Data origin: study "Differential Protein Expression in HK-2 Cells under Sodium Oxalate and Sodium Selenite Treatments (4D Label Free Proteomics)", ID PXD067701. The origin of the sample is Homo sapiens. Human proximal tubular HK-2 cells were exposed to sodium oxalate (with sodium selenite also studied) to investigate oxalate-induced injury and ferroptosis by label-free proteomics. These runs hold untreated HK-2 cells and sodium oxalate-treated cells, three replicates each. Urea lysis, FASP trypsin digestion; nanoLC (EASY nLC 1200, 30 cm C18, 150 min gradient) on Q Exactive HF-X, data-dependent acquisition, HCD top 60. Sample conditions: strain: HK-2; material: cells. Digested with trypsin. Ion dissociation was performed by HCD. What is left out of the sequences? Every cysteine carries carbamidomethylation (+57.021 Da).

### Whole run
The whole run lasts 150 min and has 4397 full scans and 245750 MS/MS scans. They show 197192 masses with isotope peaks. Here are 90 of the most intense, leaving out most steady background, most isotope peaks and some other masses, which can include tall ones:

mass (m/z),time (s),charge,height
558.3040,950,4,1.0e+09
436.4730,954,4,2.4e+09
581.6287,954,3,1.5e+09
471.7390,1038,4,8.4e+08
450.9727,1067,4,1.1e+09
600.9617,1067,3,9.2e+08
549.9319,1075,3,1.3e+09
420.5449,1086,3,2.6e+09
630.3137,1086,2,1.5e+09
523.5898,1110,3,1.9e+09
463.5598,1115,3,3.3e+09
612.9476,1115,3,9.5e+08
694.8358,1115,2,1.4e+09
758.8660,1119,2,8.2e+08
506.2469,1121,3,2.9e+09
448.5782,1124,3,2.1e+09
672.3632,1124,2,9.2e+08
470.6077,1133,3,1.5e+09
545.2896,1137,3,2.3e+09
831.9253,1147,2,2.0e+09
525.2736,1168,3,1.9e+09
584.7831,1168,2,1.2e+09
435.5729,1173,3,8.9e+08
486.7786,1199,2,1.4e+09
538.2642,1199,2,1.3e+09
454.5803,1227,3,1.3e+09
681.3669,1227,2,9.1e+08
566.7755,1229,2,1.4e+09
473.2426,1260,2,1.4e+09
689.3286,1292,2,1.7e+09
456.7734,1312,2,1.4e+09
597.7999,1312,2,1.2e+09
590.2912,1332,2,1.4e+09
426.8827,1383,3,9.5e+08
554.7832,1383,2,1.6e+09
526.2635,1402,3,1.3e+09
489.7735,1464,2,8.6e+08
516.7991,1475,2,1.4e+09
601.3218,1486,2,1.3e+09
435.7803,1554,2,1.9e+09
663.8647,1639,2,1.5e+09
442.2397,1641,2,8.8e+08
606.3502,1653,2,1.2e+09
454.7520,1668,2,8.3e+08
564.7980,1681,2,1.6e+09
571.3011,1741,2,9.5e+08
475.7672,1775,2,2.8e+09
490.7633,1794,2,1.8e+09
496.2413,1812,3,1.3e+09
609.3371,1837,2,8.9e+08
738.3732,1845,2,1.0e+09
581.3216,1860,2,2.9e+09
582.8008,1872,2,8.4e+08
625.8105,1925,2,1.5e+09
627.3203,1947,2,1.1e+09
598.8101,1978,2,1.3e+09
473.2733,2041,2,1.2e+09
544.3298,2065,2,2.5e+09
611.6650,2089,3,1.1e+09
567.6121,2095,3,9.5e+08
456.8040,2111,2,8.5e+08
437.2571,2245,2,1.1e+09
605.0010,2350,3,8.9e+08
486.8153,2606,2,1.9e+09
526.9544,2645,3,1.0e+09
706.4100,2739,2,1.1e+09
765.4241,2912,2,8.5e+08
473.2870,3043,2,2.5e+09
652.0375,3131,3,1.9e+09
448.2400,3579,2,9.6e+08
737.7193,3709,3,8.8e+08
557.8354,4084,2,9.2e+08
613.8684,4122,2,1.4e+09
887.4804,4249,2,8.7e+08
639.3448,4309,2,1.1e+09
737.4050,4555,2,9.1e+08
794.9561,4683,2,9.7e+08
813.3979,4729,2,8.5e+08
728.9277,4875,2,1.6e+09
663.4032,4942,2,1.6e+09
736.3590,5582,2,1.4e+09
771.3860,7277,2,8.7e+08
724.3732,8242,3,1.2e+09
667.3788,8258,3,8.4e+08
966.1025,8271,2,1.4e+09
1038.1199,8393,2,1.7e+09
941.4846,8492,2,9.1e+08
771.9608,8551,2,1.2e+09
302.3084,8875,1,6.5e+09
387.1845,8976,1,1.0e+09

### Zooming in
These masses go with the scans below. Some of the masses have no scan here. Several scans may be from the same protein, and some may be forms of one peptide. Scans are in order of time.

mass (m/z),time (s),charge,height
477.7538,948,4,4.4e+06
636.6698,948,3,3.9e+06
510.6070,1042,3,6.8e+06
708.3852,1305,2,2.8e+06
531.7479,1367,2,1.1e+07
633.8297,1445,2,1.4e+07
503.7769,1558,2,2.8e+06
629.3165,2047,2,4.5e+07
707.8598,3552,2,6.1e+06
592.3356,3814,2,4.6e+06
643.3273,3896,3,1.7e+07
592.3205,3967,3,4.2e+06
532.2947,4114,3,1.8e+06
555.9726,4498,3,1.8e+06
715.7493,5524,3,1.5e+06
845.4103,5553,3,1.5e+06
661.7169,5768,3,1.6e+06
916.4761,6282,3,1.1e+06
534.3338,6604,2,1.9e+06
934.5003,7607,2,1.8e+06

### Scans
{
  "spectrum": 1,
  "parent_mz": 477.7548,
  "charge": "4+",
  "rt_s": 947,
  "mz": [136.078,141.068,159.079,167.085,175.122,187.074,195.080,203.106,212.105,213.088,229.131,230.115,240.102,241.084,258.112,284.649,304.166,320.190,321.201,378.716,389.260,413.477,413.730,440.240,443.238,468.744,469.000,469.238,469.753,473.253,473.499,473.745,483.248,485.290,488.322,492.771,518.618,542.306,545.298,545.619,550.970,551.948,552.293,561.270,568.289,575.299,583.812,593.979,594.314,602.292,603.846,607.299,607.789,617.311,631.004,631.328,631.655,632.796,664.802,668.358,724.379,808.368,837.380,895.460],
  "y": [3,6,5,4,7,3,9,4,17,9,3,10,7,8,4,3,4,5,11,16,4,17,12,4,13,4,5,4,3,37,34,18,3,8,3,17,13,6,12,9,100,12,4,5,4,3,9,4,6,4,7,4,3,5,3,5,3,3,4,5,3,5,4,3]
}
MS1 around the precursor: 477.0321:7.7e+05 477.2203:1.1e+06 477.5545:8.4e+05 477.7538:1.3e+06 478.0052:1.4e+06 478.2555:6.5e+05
Fragment matches:
ion	m/z
y1 +R	175.122
y5	485.290
y6 2+ +R	321.201
y7 2+ +D	378.716
y8 2+ +E	443.238
y9 2+ +V	492.771
y10 2+ +V	542.306
y14 3+	518.618
y15 3+ +P	550.970
y15 4+	413.477
y16 3+ +E	593.979
b2 +QE	258.112
b5 +PGR	568.289
b5 2+	284.649
b2-H2O	240.102
b2-NH3	241.084
b7-NH3	808.368
a2	230.115
precursor-H2O 4+	473.253
precursor-NH3 4+	473.499
y15 4+ isotope	413.730
y16 3+ isotope	594.314
Matches:
* QEPGREQVVEDRPVGGR, probability 99%
Source protein: Golgi membrane protein 1 (GOLM1, Q8NBJ4)

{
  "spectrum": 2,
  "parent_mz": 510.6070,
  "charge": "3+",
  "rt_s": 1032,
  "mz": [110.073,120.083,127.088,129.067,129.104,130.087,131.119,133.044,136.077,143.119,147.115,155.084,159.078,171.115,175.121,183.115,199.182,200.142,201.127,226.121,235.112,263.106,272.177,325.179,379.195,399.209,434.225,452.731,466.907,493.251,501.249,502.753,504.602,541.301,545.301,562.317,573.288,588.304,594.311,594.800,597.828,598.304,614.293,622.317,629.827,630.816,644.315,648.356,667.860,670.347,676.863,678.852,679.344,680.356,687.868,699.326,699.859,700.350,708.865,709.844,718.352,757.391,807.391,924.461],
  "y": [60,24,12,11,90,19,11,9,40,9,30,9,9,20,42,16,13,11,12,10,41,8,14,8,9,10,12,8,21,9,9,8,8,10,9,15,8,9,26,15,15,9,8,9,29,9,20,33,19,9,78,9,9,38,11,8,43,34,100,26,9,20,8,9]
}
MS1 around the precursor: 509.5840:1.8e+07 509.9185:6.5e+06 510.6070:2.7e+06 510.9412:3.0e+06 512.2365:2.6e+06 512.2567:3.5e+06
Fragment matches:
ion	m/z
y1 +R	175.121
y5	545.301
y11 2+	594.311
y12 2+ +A	629.827
y13 2+ +T	680.356
y14 2+ +G	708.865
b2 +IG	171.115
b10 2+	493.251
y12-CH4SO 2+	597.828
y13-CH4SO 2+	648.356
y14-CH4SO 2+	676.863
y14-H2O 2+	699.859
y14-NH3 2+	700.350
a2	143.119
precursor-H2O 3+	504.602
Matches:
* IGTANRPM(+15.99)GAGEALR, probability 75%
Source protein: Interleukin enhancer-binding factor 3 (ILF3, Q12906), if the peptide is right

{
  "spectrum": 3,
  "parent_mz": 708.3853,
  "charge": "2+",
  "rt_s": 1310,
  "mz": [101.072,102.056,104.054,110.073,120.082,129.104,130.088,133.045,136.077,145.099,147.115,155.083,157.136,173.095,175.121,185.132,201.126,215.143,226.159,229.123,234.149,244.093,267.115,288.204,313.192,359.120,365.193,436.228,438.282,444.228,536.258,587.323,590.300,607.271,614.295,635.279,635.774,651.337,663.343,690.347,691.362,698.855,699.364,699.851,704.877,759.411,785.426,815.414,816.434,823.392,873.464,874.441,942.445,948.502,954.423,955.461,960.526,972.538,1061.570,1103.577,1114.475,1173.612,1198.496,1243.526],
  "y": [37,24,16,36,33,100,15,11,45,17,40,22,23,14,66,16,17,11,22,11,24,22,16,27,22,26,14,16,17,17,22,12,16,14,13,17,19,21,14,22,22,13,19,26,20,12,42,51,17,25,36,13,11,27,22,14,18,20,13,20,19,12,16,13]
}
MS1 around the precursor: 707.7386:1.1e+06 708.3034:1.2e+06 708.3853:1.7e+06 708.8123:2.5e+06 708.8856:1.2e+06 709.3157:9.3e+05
Fragment matches:
ion	m/z
y1 +R	175.121
y2 +I	288.204
y7	759.411
y8 +N	873.464
y9 +V	972.538
y10 +M	1103.577
b2 +IA	185.132
b3 +Q	313.192
b4 +M	444.228
a2	157.136
precursor-H2O 2+	699.364
precursor-NH3 2+	699.851
imm(Q)	101.072
imm(M)	104.054
Matches:
* IAQMVNSQAANIR, probability 99%
Source protein: Brefeldin A-inhibited guanine nucleotide-exchange protein 1 (ARFGEF1, Q9Y6D6) (or a close relative)

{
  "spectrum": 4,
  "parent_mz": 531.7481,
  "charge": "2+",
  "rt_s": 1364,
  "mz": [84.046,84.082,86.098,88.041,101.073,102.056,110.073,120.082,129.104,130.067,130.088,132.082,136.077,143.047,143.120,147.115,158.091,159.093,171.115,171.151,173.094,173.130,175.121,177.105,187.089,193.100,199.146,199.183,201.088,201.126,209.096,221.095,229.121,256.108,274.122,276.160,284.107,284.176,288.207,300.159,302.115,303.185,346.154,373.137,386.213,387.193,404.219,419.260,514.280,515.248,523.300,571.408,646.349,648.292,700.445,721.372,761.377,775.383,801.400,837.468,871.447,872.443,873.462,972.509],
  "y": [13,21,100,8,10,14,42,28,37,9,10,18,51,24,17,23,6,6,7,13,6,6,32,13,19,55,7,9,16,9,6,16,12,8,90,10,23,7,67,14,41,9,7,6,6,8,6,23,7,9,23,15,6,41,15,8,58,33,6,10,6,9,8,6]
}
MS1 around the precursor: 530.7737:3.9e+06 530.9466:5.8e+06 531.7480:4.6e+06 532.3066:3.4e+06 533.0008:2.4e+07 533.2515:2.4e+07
Fragment matches:
ion	m/z
y1 +K	147.115
y2 +E	276.160
y3 +Q	404.219
y5 +DE	648.292
y6 +I	761.377
b2 +DW	302.115
y1-H2O	129.104
y1-NH3	130.088
y3-H2O	386.213
y3-NH3	387.193
y4-H2O	515.248
b2-H2O	284.107
a1	88.041
a2	274.122
imm(E-H2O)	84.046
imm(K-NH3)	84.082
imm(L/I)	86.098
imm(Q)	101.073
imm(E)	102.056
imm(W)	159.093
Matches:
* DWIDEQEK, probability 99%
Source protein: Interleukin enhancer-binding factor 3 (ILF3, Q12906)

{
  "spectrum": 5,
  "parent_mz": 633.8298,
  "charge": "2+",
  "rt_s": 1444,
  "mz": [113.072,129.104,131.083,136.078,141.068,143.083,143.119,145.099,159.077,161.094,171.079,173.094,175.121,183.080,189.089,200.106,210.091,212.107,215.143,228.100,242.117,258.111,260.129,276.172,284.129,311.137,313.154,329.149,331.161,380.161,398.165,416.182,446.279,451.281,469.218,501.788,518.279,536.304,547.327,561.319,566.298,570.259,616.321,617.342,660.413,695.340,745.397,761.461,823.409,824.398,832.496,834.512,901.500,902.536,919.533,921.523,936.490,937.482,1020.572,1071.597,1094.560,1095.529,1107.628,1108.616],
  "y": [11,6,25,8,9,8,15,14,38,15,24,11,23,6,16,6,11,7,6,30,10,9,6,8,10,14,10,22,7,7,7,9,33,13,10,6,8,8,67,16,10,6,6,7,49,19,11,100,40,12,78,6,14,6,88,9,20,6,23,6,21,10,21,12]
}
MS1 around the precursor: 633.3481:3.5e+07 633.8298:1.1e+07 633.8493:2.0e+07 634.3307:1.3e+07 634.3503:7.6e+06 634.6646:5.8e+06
Fragment matches:
ion	m/z
y1 +R	175.121
y4 +DYL	566.298
y5 +E	695.340
y6 +Q	823.409
y7 +I	936.490
y9 +GT	1094.560
b2 +AT	173.094
b4 +GT	331.161
b3-H2O	212.107
b4-H2O	313.154
a2	145.099
imm(Y)	136.078
Matches:
* ATGTIQEDYLR, probability 99%
Source protein: Myosin regulatory light chain 12A (MYL12A, P19105) (or a close relative)

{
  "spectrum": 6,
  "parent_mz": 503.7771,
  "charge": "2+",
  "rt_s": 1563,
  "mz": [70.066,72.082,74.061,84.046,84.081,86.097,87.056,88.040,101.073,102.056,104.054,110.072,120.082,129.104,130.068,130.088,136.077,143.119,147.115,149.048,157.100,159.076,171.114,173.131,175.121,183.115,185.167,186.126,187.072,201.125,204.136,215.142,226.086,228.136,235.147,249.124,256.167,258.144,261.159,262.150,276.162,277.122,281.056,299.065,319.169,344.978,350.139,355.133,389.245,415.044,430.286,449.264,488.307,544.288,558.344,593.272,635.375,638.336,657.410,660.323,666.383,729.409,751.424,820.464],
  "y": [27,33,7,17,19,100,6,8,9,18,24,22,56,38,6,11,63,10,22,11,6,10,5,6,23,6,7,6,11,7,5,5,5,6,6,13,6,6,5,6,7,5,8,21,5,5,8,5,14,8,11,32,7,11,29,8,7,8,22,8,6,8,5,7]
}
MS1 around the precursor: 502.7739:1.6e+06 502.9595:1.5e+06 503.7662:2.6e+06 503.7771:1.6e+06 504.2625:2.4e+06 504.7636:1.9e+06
Fragment matches:
ion	m/z
y1 +R	175.121
y4 +ALA	430.286
y5 +Q	558.344
y6 +V	657.410
y7 +Y	820.464
b2 +DA	187.072
b3 +Y	350.139
a1	88.040
a2	159.076
internal ALA	256.167
imm(V)	72.082
imm(Q-NH3)	84.046
imm(L/I)	86.097
imm(Q)	101.073
imm(Y)	136.077
Matches:
* DAYVQALAR, probability 65%
Source protein: Brefeldin A-inhibited guanine nucleotide-exchange protein 1 (ARFGEF1, Q9Y6D6) (or a close relative), if the peptide is right

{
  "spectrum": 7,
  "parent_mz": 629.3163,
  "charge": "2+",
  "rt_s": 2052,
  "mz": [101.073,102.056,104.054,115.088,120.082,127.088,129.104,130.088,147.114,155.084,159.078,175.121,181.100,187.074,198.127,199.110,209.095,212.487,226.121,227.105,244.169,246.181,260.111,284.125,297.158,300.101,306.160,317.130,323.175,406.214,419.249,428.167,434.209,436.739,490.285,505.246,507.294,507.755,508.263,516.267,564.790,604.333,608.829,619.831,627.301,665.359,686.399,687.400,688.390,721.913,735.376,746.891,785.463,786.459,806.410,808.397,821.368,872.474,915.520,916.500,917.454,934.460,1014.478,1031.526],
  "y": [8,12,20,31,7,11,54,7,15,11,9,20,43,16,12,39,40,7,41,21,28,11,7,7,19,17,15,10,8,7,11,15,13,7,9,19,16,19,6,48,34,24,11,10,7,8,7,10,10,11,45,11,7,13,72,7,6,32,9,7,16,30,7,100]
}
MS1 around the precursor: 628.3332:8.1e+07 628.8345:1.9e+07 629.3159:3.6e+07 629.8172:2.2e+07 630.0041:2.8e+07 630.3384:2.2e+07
Fragment matches:
ion	m/z
y1 +R	175.121
y2 +M	306.160
y3 +L	419.249
y4 +A	490.285
y5 +N	604.333
y6 +M	735.376
y7 +A	806.410
y8 +Q	934.460
y9 +P	1031.526
y9 2+	516.267
y10 2+ +P	564.790
b2 +EP	227.105
y8-NH3	917.454
y9-NH3	1014.478
y9-NH3 2+	507.755
b2-H2O	209.095
b4-H2O	434.209
b5-H2O	505.246
b8-H2O	821.368
a1	102.056
a2	199.110
internal PQ-CO	198.127
internal PQ	226.121
internal PQA	297.158
internal AMN	317.130
internal PPQ	323.175
imm(Q)	101.073
imm(M)	104.054
Matches:
* EPPQAMNALMR, probability 99%
Source protein: Interleukin enhancer-binding factor 3 (ILF3, Q12906)

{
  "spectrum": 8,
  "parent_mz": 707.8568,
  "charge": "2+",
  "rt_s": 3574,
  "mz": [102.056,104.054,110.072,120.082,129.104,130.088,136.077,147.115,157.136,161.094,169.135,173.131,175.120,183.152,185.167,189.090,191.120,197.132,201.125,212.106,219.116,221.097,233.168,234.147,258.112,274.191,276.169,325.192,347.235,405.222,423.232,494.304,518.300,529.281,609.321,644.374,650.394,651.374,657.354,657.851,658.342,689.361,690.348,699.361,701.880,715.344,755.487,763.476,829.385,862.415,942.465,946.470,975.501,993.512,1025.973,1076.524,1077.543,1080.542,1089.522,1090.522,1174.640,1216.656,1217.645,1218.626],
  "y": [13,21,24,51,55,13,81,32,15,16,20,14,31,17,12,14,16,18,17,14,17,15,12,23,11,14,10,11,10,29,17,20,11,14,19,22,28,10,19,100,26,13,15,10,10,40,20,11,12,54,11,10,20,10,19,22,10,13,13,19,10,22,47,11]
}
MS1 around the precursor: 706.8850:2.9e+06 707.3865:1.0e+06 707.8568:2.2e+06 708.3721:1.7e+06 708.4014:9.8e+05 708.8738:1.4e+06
Fragment matches:
ion	m/z
y1 +K	147.115
y2 +S	234.147
y3 +L	347.235
y4 +F	494.304
y6 +GV	650.394
y7 +I	763.476
y9 +DD	993.512
y10 +S	1080.542
b2 +YG	221.097
y1-H2O	129.104
y1-NH3	130.088
y9-H2O	975.501
imm(F)	120.082
imm(Y)	136.077
Matches:
* YGNSDDIGVFLSK, probability 99%
Source protein: Recombining binding protein suppressor of hairless (RBPJ, Q06330)

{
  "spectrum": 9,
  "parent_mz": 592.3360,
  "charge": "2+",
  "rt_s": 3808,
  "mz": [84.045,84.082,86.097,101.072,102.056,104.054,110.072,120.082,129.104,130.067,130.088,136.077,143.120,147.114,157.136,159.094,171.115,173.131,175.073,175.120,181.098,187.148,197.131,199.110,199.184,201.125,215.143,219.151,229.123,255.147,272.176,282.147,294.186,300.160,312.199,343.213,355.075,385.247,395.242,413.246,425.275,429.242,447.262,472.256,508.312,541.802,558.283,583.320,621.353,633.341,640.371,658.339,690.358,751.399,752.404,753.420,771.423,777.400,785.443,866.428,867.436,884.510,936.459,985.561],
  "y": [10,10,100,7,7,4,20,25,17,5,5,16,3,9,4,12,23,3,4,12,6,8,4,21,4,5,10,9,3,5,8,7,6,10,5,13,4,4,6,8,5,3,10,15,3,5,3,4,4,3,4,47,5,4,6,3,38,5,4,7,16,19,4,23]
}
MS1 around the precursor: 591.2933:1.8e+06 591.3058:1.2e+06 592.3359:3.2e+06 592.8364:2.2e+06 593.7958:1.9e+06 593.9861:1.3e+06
Fragment matches:
ion	m/z
y1 +R	175.120
y2 +P	272.176
y3 +A	343.213
y4 +E	472.256
y5 +W	658.339
y6 +L	771.423
y7 +L	884.510
y8 +T	985.561
y9 2+ +P	541.802
b2 +TP	199.110
b3 +T	300.160
b4 +L	413.246
y2-NH3	255.147
y6-H2O	753.420
b2-H2O	181.098
b3-H2O	282.147
b5-H2O	508.312
a2	171.115
a4	385.247
precursor-H2O 2+	583.320
internal TL-CO	187.148
internal TL-H2O	197.131
internal TL	215.143
imm(E-H2O)	84.045
imm(L/I)	86.097
imm(E)	102.056
imm(W)	159.094
Matches:
* TPTLLWEAPR, probability 99%
Source protein: Lipase maturation factor 2 (LMF2, Q9BU23)

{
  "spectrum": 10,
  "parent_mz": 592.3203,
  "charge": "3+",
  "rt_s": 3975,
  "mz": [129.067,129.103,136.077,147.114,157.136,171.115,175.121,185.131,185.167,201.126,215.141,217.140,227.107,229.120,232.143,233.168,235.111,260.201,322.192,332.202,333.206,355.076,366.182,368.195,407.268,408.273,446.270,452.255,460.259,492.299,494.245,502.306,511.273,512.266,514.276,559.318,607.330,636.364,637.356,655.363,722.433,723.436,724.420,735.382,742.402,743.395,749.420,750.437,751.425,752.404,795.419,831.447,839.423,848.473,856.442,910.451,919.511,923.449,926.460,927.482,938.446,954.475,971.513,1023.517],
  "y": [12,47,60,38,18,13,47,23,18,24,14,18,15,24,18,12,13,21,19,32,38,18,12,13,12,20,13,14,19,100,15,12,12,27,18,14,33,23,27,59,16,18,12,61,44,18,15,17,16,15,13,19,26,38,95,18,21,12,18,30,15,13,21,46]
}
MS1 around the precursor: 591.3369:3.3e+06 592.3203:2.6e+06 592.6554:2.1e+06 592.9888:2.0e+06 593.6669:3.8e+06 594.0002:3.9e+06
Fragment matches:
ion	m/z
y1 +R	175.121
y2 +F	322.192
y4 +GL	492.299
y5 +Y	655.363
y6 +S	742.402
y7 +N	856.442
y8 +A	927.482
b2 +GA	129.067
b5 +VEH	494.245
b6 +L	607.330
b7 +Q	735.382
b7 2+	368.195
b8 +L	848.473
b9 +A	919.511
b9 2+	460.259
y7-NH3	839.423
y8-NH3	910.451
y9-NH3 2+	512.266
b8-NH3	831.447
internal LA-CO	157.136
internal AV	171.115
internal LA	185.131
internal VE-CO	201.126
internal VE	229.120
internal VEH	366.182
imm(Y)	136.077
Matches:
* GAVEHLQLANSYGLFR, probability 99%
Source protein: Lipase maturation factor 2 (LMF2, Q9BU23)

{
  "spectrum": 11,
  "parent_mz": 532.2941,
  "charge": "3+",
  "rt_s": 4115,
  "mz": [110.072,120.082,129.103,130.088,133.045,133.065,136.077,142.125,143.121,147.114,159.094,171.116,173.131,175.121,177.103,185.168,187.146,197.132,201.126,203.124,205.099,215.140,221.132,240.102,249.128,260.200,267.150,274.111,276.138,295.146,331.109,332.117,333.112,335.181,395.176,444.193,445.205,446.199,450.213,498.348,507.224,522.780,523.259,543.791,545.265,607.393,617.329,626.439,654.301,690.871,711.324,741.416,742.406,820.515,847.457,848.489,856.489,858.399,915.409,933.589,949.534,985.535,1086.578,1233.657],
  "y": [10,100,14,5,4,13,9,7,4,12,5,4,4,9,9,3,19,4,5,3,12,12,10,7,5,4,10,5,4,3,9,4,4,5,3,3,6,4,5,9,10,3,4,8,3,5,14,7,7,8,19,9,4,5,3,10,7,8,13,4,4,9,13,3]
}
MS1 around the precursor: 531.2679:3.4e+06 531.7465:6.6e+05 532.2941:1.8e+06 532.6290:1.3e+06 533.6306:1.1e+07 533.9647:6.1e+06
Fragment matches:
ion	m/z
y1 +R	175.121
y4 +PLL	498.348
y5 +K	626.439
y7 +DD	856.489
y8 +E	985.535
y9 +T	1086.578
y9 2+	543.791
y10 +F	1233.657
y10 2+	617.329
y11 2+ +F	690.871
b2 +IT	215.140
b2-H2O	197.132
a2	187.146
internal FF-CO	267.150
internal FF	295.146
imm(F)	120.082
Matches:
* ITFFTEDDKPLLR, probability 99%
Source protein: Probable ATP-dependent RNA helicase DDX52 (DDX52, Q9Y2R4)

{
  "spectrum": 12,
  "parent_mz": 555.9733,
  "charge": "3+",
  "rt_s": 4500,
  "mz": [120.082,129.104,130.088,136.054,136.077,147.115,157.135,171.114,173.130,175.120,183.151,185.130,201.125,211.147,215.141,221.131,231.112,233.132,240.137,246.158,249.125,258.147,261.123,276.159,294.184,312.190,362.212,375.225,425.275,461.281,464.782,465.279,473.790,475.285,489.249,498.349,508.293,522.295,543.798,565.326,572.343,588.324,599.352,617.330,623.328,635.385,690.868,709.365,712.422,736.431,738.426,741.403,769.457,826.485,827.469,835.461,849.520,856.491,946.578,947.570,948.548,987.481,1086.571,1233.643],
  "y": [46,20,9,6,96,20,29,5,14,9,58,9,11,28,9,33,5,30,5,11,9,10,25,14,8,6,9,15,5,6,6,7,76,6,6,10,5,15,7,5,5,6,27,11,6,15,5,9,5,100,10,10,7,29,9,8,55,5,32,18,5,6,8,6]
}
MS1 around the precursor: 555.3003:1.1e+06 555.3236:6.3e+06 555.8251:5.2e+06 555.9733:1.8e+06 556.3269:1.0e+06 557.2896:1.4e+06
Against scan 11, this peptide measures about 71.04 Da heavier. The peaks in common include that scan's y1, y4, y7, y9, y9 2+, y10, y10 2+ and y11 2+.
Fragment matches:
ion	m/z
y1 +R	175.120
y4 +PLL	498.349
y7 +DDK	856.491
y9 +TE	1086.571
y9 2+	543.798
y10 +F	1233.643
y10 2+	617.330
y11 2+ +F	690.868
y12 2+ +T	741.403
b2 +AI	185.130
a2	157.135
imm(F)	120.082
Matches:
* AITFFTEDDKPLLR, probability 90%
Source protein: Probable ATP-dependent RNA helicase DDX52 (DDX52, Q9Y2R4)

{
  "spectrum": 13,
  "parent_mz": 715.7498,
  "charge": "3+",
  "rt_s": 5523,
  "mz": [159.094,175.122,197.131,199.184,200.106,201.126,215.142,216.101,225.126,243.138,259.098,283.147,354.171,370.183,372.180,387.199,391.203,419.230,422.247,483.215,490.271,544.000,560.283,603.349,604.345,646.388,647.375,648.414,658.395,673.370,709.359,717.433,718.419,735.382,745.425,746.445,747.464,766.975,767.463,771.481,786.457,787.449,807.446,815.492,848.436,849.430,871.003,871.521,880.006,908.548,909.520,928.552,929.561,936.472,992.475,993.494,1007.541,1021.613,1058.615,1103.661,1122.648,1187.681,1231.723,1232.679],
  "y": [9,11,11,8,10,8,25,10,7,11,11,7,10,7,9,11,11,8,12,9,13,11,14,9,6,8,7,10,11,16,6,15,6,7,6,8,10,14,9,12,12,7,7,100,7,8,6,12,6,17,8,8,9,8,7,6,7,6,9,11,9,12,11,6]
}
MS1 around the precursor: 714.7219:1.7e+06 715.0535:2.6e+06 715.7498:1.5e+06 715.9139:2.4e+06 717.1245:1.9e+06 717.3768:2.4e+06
Fragment matches:
ion	m/z
y1 +R	175.122
y6	658.395
y7 +L	771.481
y8 +H	908.548
y9 +I	1021.613
y10 +T	1122.648
y14 2+	766.975
y15 2+ +P	815.492
y16 2+ +E	880.006
b2 +NT	216.101
b3 +K(+43.01)	387.199
y16-H2O 2+	871.003
y16-NH3 2+	871.521
b3-NH3	370.183
Matches:
* NTK(+43.01)EPPLSLTIHLTSPVVR, probability 90%
Source protein: Interleukin enhancer-binding factor 3 (ILF3, Q12906)

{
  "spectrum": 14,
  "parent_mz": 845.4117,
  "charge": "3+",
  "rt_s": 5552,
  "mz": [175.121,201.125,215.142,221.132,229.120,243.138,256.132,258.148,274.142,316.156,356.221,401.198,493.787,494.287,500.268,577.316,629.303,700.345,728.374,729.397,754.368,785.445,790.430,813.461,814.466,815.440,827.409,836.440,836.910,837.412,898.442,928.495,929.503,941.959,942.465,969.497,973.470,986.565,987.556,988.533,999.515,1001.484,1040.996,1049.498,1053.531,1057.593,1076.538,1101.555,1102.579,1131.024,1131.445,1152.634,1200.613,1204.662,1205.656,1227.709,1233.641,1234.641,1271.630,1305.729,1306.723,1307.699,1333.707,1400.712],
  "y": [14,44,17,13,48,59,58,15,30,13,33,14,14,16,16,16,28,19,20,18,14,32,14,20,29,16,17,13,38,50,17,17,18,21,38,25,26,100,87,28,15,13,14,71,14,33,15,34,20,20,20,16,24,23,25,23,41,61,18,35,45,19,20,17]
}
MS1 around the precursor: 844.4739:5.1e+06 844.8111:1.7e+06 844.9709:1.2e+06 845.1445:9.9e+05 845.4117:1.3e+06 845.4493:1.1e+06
Fragment matches:
ion	m/z
y1 +R	175.121
y5	629.303
y6 +V	728.374
y8 +NM	973.470
y11 +AVQ	1271.630
y18 2+	1049.498
y19 2+ +Y	1131.024
b3 +SSV	274.142
y16-NH3 2+	941.959
y18-NH3 2+	1040.996
b3-H2O	256.132
y16-NH3 2+ isotope	942.465
Matches:
* SSVYPTQEELEAVQNMVSHTER, probability 90%
Source protein: Interleukin enhancer-binding factor 3 (ILF3, Q12906)

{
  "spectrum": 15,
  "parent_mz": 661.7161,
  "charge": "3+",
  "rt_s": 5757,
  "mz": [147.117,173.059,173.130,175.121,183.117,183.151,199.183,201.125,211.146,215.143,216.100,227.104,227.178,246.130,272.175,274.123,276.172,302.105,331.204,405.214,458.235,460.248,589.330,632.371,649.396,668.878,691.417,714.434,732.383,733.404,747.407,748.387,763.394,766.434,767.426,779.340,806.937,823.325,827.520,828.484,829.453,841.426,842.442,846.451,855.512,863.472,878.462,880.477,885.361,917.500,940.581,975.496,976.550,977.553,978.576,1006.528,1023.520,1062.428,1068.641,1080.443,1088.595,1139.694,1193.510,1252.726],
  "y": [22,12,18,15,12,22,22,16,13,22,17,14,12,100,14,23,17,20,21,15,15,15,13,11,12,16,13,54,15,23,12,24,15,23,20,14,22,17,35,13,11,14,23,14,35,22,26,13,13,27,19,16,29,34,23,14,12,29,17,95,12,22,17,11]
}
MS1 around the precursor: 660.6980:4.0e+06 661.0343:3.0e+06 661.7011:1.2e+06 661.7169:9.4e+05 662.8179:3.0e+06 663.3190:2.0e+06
Fragment matches:
ion	m/z
y1 +R	175.121
y2 +P	272.175
y7	714.434
y8 +I	827.520
y9 +L	940.581
y10 +Q	1068.641
y11 +A	1139.694
y13 2+ +EL	691.417
y16 2+ +SQL	855.512
b2 +CI	274.123
a2	246.130
internal GTG	216.100
Matches:
* CISQLELAQLIGTGVKPR, probability 99%
Source protein: Brefeldin A-inhibited guanine nucleotide-exchange protein 1 (ARFGEF1, Q9Y6D6)

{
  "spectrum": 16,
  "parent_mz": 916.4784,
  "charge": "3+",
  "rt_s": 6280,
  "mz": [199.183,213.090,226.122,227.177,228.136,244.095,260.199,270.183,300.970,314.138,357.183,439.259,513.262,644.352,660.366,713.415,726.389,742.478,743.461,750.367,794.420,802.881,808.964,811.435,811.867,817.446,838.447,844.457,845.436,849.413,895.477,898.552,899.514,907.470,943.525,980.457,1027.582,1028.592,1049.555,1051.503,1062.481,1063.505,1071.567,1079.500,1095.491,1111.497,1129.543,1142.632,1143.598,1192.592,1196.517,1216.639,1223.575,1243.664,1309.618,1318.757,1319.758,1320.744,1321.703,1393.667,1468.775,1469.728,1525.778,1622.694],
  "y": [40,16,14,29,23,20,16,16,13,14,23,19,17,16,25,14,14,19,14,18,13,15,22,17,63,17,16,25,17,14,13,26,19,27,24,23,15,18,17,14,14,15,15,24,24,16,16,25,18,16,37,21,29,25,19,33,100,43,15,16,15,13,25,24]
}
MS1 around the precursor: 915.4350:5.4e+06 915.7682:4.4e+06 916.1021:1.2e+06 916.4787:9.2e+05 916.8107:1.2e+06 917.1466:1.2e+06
Fragment matches:
ion	m/z
y2 +IK	260.199
y6	742.478
y8 +GV	898.552
y10 +DE	1142.632
y11 +T	1243.664
y13 +PQ	1468.775
b2 +II	227.177
y13-NH3 2+	726.389
b4-H2O	439.259
a2	199.183
Matches:
* IIETICGCFQGPQTDEGVQLQIIK, probability 90%
Source protein: Brefeldin A-inhibited guanine nucleotide-exchange protein 1 (ARFGEF1, Q9Y6D6)

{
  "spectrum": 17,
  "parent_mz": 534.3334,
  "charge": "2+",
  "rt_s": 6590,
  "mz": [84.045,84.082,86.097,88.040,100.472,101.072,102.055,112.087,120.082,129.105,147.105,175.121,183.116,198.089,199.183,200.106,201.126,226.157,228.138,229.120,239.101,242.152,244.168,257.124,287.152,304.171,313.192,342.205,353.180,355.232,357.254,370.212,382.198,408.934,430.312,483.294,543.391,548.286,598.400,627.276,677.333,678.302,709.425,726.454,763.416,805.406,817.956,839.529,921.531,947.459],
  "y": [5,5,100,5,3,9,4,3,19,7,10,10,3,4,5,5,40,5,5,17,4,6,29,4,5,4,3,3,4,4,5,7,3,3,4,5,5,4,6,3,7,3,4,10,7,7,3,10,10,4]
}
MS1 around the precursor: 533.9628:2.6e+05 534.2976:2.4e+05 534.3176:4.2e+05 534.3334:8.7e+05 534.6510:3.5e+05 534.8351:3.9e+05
Fragment matches:
ion	m/z
y2 +PK	244.168
y3 +L	357.254
y5 +QL	598.400
y6 +Q	726.454
y7 +L	839.529
b2 +DL	229.120
b3 +L	342.205
b8	921.531
y1-H2O	129.105
y2-H2O	226.157
y6-NH3	709.425
a1	88.040
a2	201.126
internal LQ	242.152
internal QQ	257.124
internal LQQ	370.212
internal LLQQ	483.294
imm(Q-NH3)	84.045
imm(K-NH3)	84.082
imm(L/I)	86.097
imm(Q)	101.072
Matches:
* DLLQQLLPK, probability 99%
Source protein: General transcription factor IIH subunit 1 (GTF2H1, P32780)

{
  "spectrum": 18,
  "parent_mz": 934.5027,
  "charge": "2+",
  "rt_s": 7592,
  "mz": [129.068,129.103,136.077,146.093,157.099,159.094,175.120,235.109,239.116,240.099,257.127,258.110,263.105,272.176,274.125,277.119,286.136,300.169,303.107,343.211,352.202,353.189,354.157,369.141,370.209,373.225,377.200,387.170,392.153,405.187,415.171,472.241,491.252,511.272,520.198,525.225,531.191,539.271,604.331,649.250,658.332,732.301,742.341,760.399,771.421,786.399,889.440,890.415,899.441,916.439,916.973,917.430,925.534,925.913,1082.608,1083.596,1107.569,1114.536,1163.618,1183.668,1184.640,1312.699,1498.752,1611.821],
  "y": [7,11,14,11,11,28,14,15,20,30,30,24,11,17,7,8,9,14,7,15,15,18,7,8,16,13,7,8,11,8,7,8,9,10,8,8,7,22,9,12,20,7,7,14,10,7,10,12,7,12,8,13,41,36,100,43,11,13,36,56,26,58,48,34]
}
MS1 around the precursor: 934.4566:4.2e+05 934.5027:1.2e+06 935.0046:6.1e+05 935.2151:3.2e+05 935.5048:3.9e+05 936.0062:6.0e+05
Against scan 9, the neutral mass is about 684.33 Da heavier. Shared peaks include scan 9's y1, y2, y3, y5 and y6.
Fragment matches:
ion	m/z
y1 +R	175.120
y2 +P	272.176
y3 +A	343.211
y5 +WE	658.332
y6 +L	771.421
y9 +PTL	1082.608
y10 +T	1183.668
y11 +E	1312.699
y12 +W	1498.752
y13 +L	1611.821
b2 +QQ	257.127
b3 +L	370.209
b6 +WET	786.399
b2-H2O	239.116
b2-NH3	240.099
b3-H2O	352.202
b3-NH3	353.189
b4-NH3	539.271
internal WEA	387.170
imm(W)	159.094
Matches:
* QQLWETPTLLWEAPR, probability 99%
Source protein: Lipase maturation factor 2 (LMF2, Q9BU23)

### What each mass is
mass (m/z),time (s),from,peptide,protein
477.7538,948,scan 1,QEPGREQVVEDRPVGGR,GOLM1
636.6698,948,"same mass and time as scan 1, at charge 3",QEPGREQVVEDRPVGGR,GOLM1
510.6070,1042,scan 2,IGTANRPM(+15.99)GAGEALR (uncertain),"ILF3, if the peptide is right"
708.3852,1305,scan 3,IAQMVNSQAANIR,ARFGEF1 (or a close relative)
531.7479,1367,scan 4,DWIDEQEK,ILF3
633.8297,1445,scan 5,ATGTIQEDYLR,MYL12A (or a close relative)
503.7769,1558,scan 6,DAYVQALAR (uncertain),"ARFGEF1 (or a close relative), if the peptide is right"
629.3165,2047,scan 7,EPPQAMNALMR,ILF3
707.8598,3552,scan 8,YGNSDDIGVFLSK,RBPJ
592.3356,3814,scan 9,TPTLLWEAPR,LMF2
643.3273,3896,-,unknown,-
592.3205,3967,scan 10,GAVEHLQLANSYGLFR,LMF2
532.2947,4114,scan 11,ITFFTEDDKPLLR,DDX52
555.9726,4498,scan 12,AITFFTEDDKPLLR,DDX52
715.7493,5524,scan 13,NTK(+43.01)EPPLSLTIHLTSPVVR,ILF3
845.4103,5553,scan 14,SSVYPTQEELEAVQNMVSHTER,ILF3
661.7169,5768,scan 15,CISQLELAQLIGTGVKPR,ARFGEF1
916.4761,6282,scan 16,IIETICGCFQGPQTDEGVQLQIIK,ARFGEF1
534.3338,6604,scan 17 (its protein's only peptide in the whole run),DLLQQLLPK,GTF2H1 (rests on one peptide)
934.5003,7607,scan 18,QQLWETPTLLWEAPR,LMF2

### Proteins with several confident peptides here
- Scans 3, 15 and 16: 3 peptides of Brefeldin A-inhibited guanine nucleotide-exchange protein 1 (ARFGEF1, Q9Y6D6). These scans cover residues 130-153, 1050-1067 and 1260-1272 of its 1849 residues. 1 of the peptides could also come from a close relative. Scan 6 may belong here too.
- Scans 4, 7, 13 and 14: 4 peptides of Interleukin enhancer-binding factor 3 (ILF3, Q12906). These scans cover residues 19-40, 47-54, 159-177 and 398-408 of its 894 residues. Scan 2 may belong here too.
- Scans 9, 10 and 18: 3 peptides of Lipase maturation factor 2 (LMF2, Q9BU23). These scans cover residues 55-69 and 441-456 of its 707 residues.
- Scans 11 and 12: 2 peptides of Probable ATP-dependent RNA helicase DDX52 (DDX52, Q9Y2R4). These scans cover residues 512-525 of its 599 residues.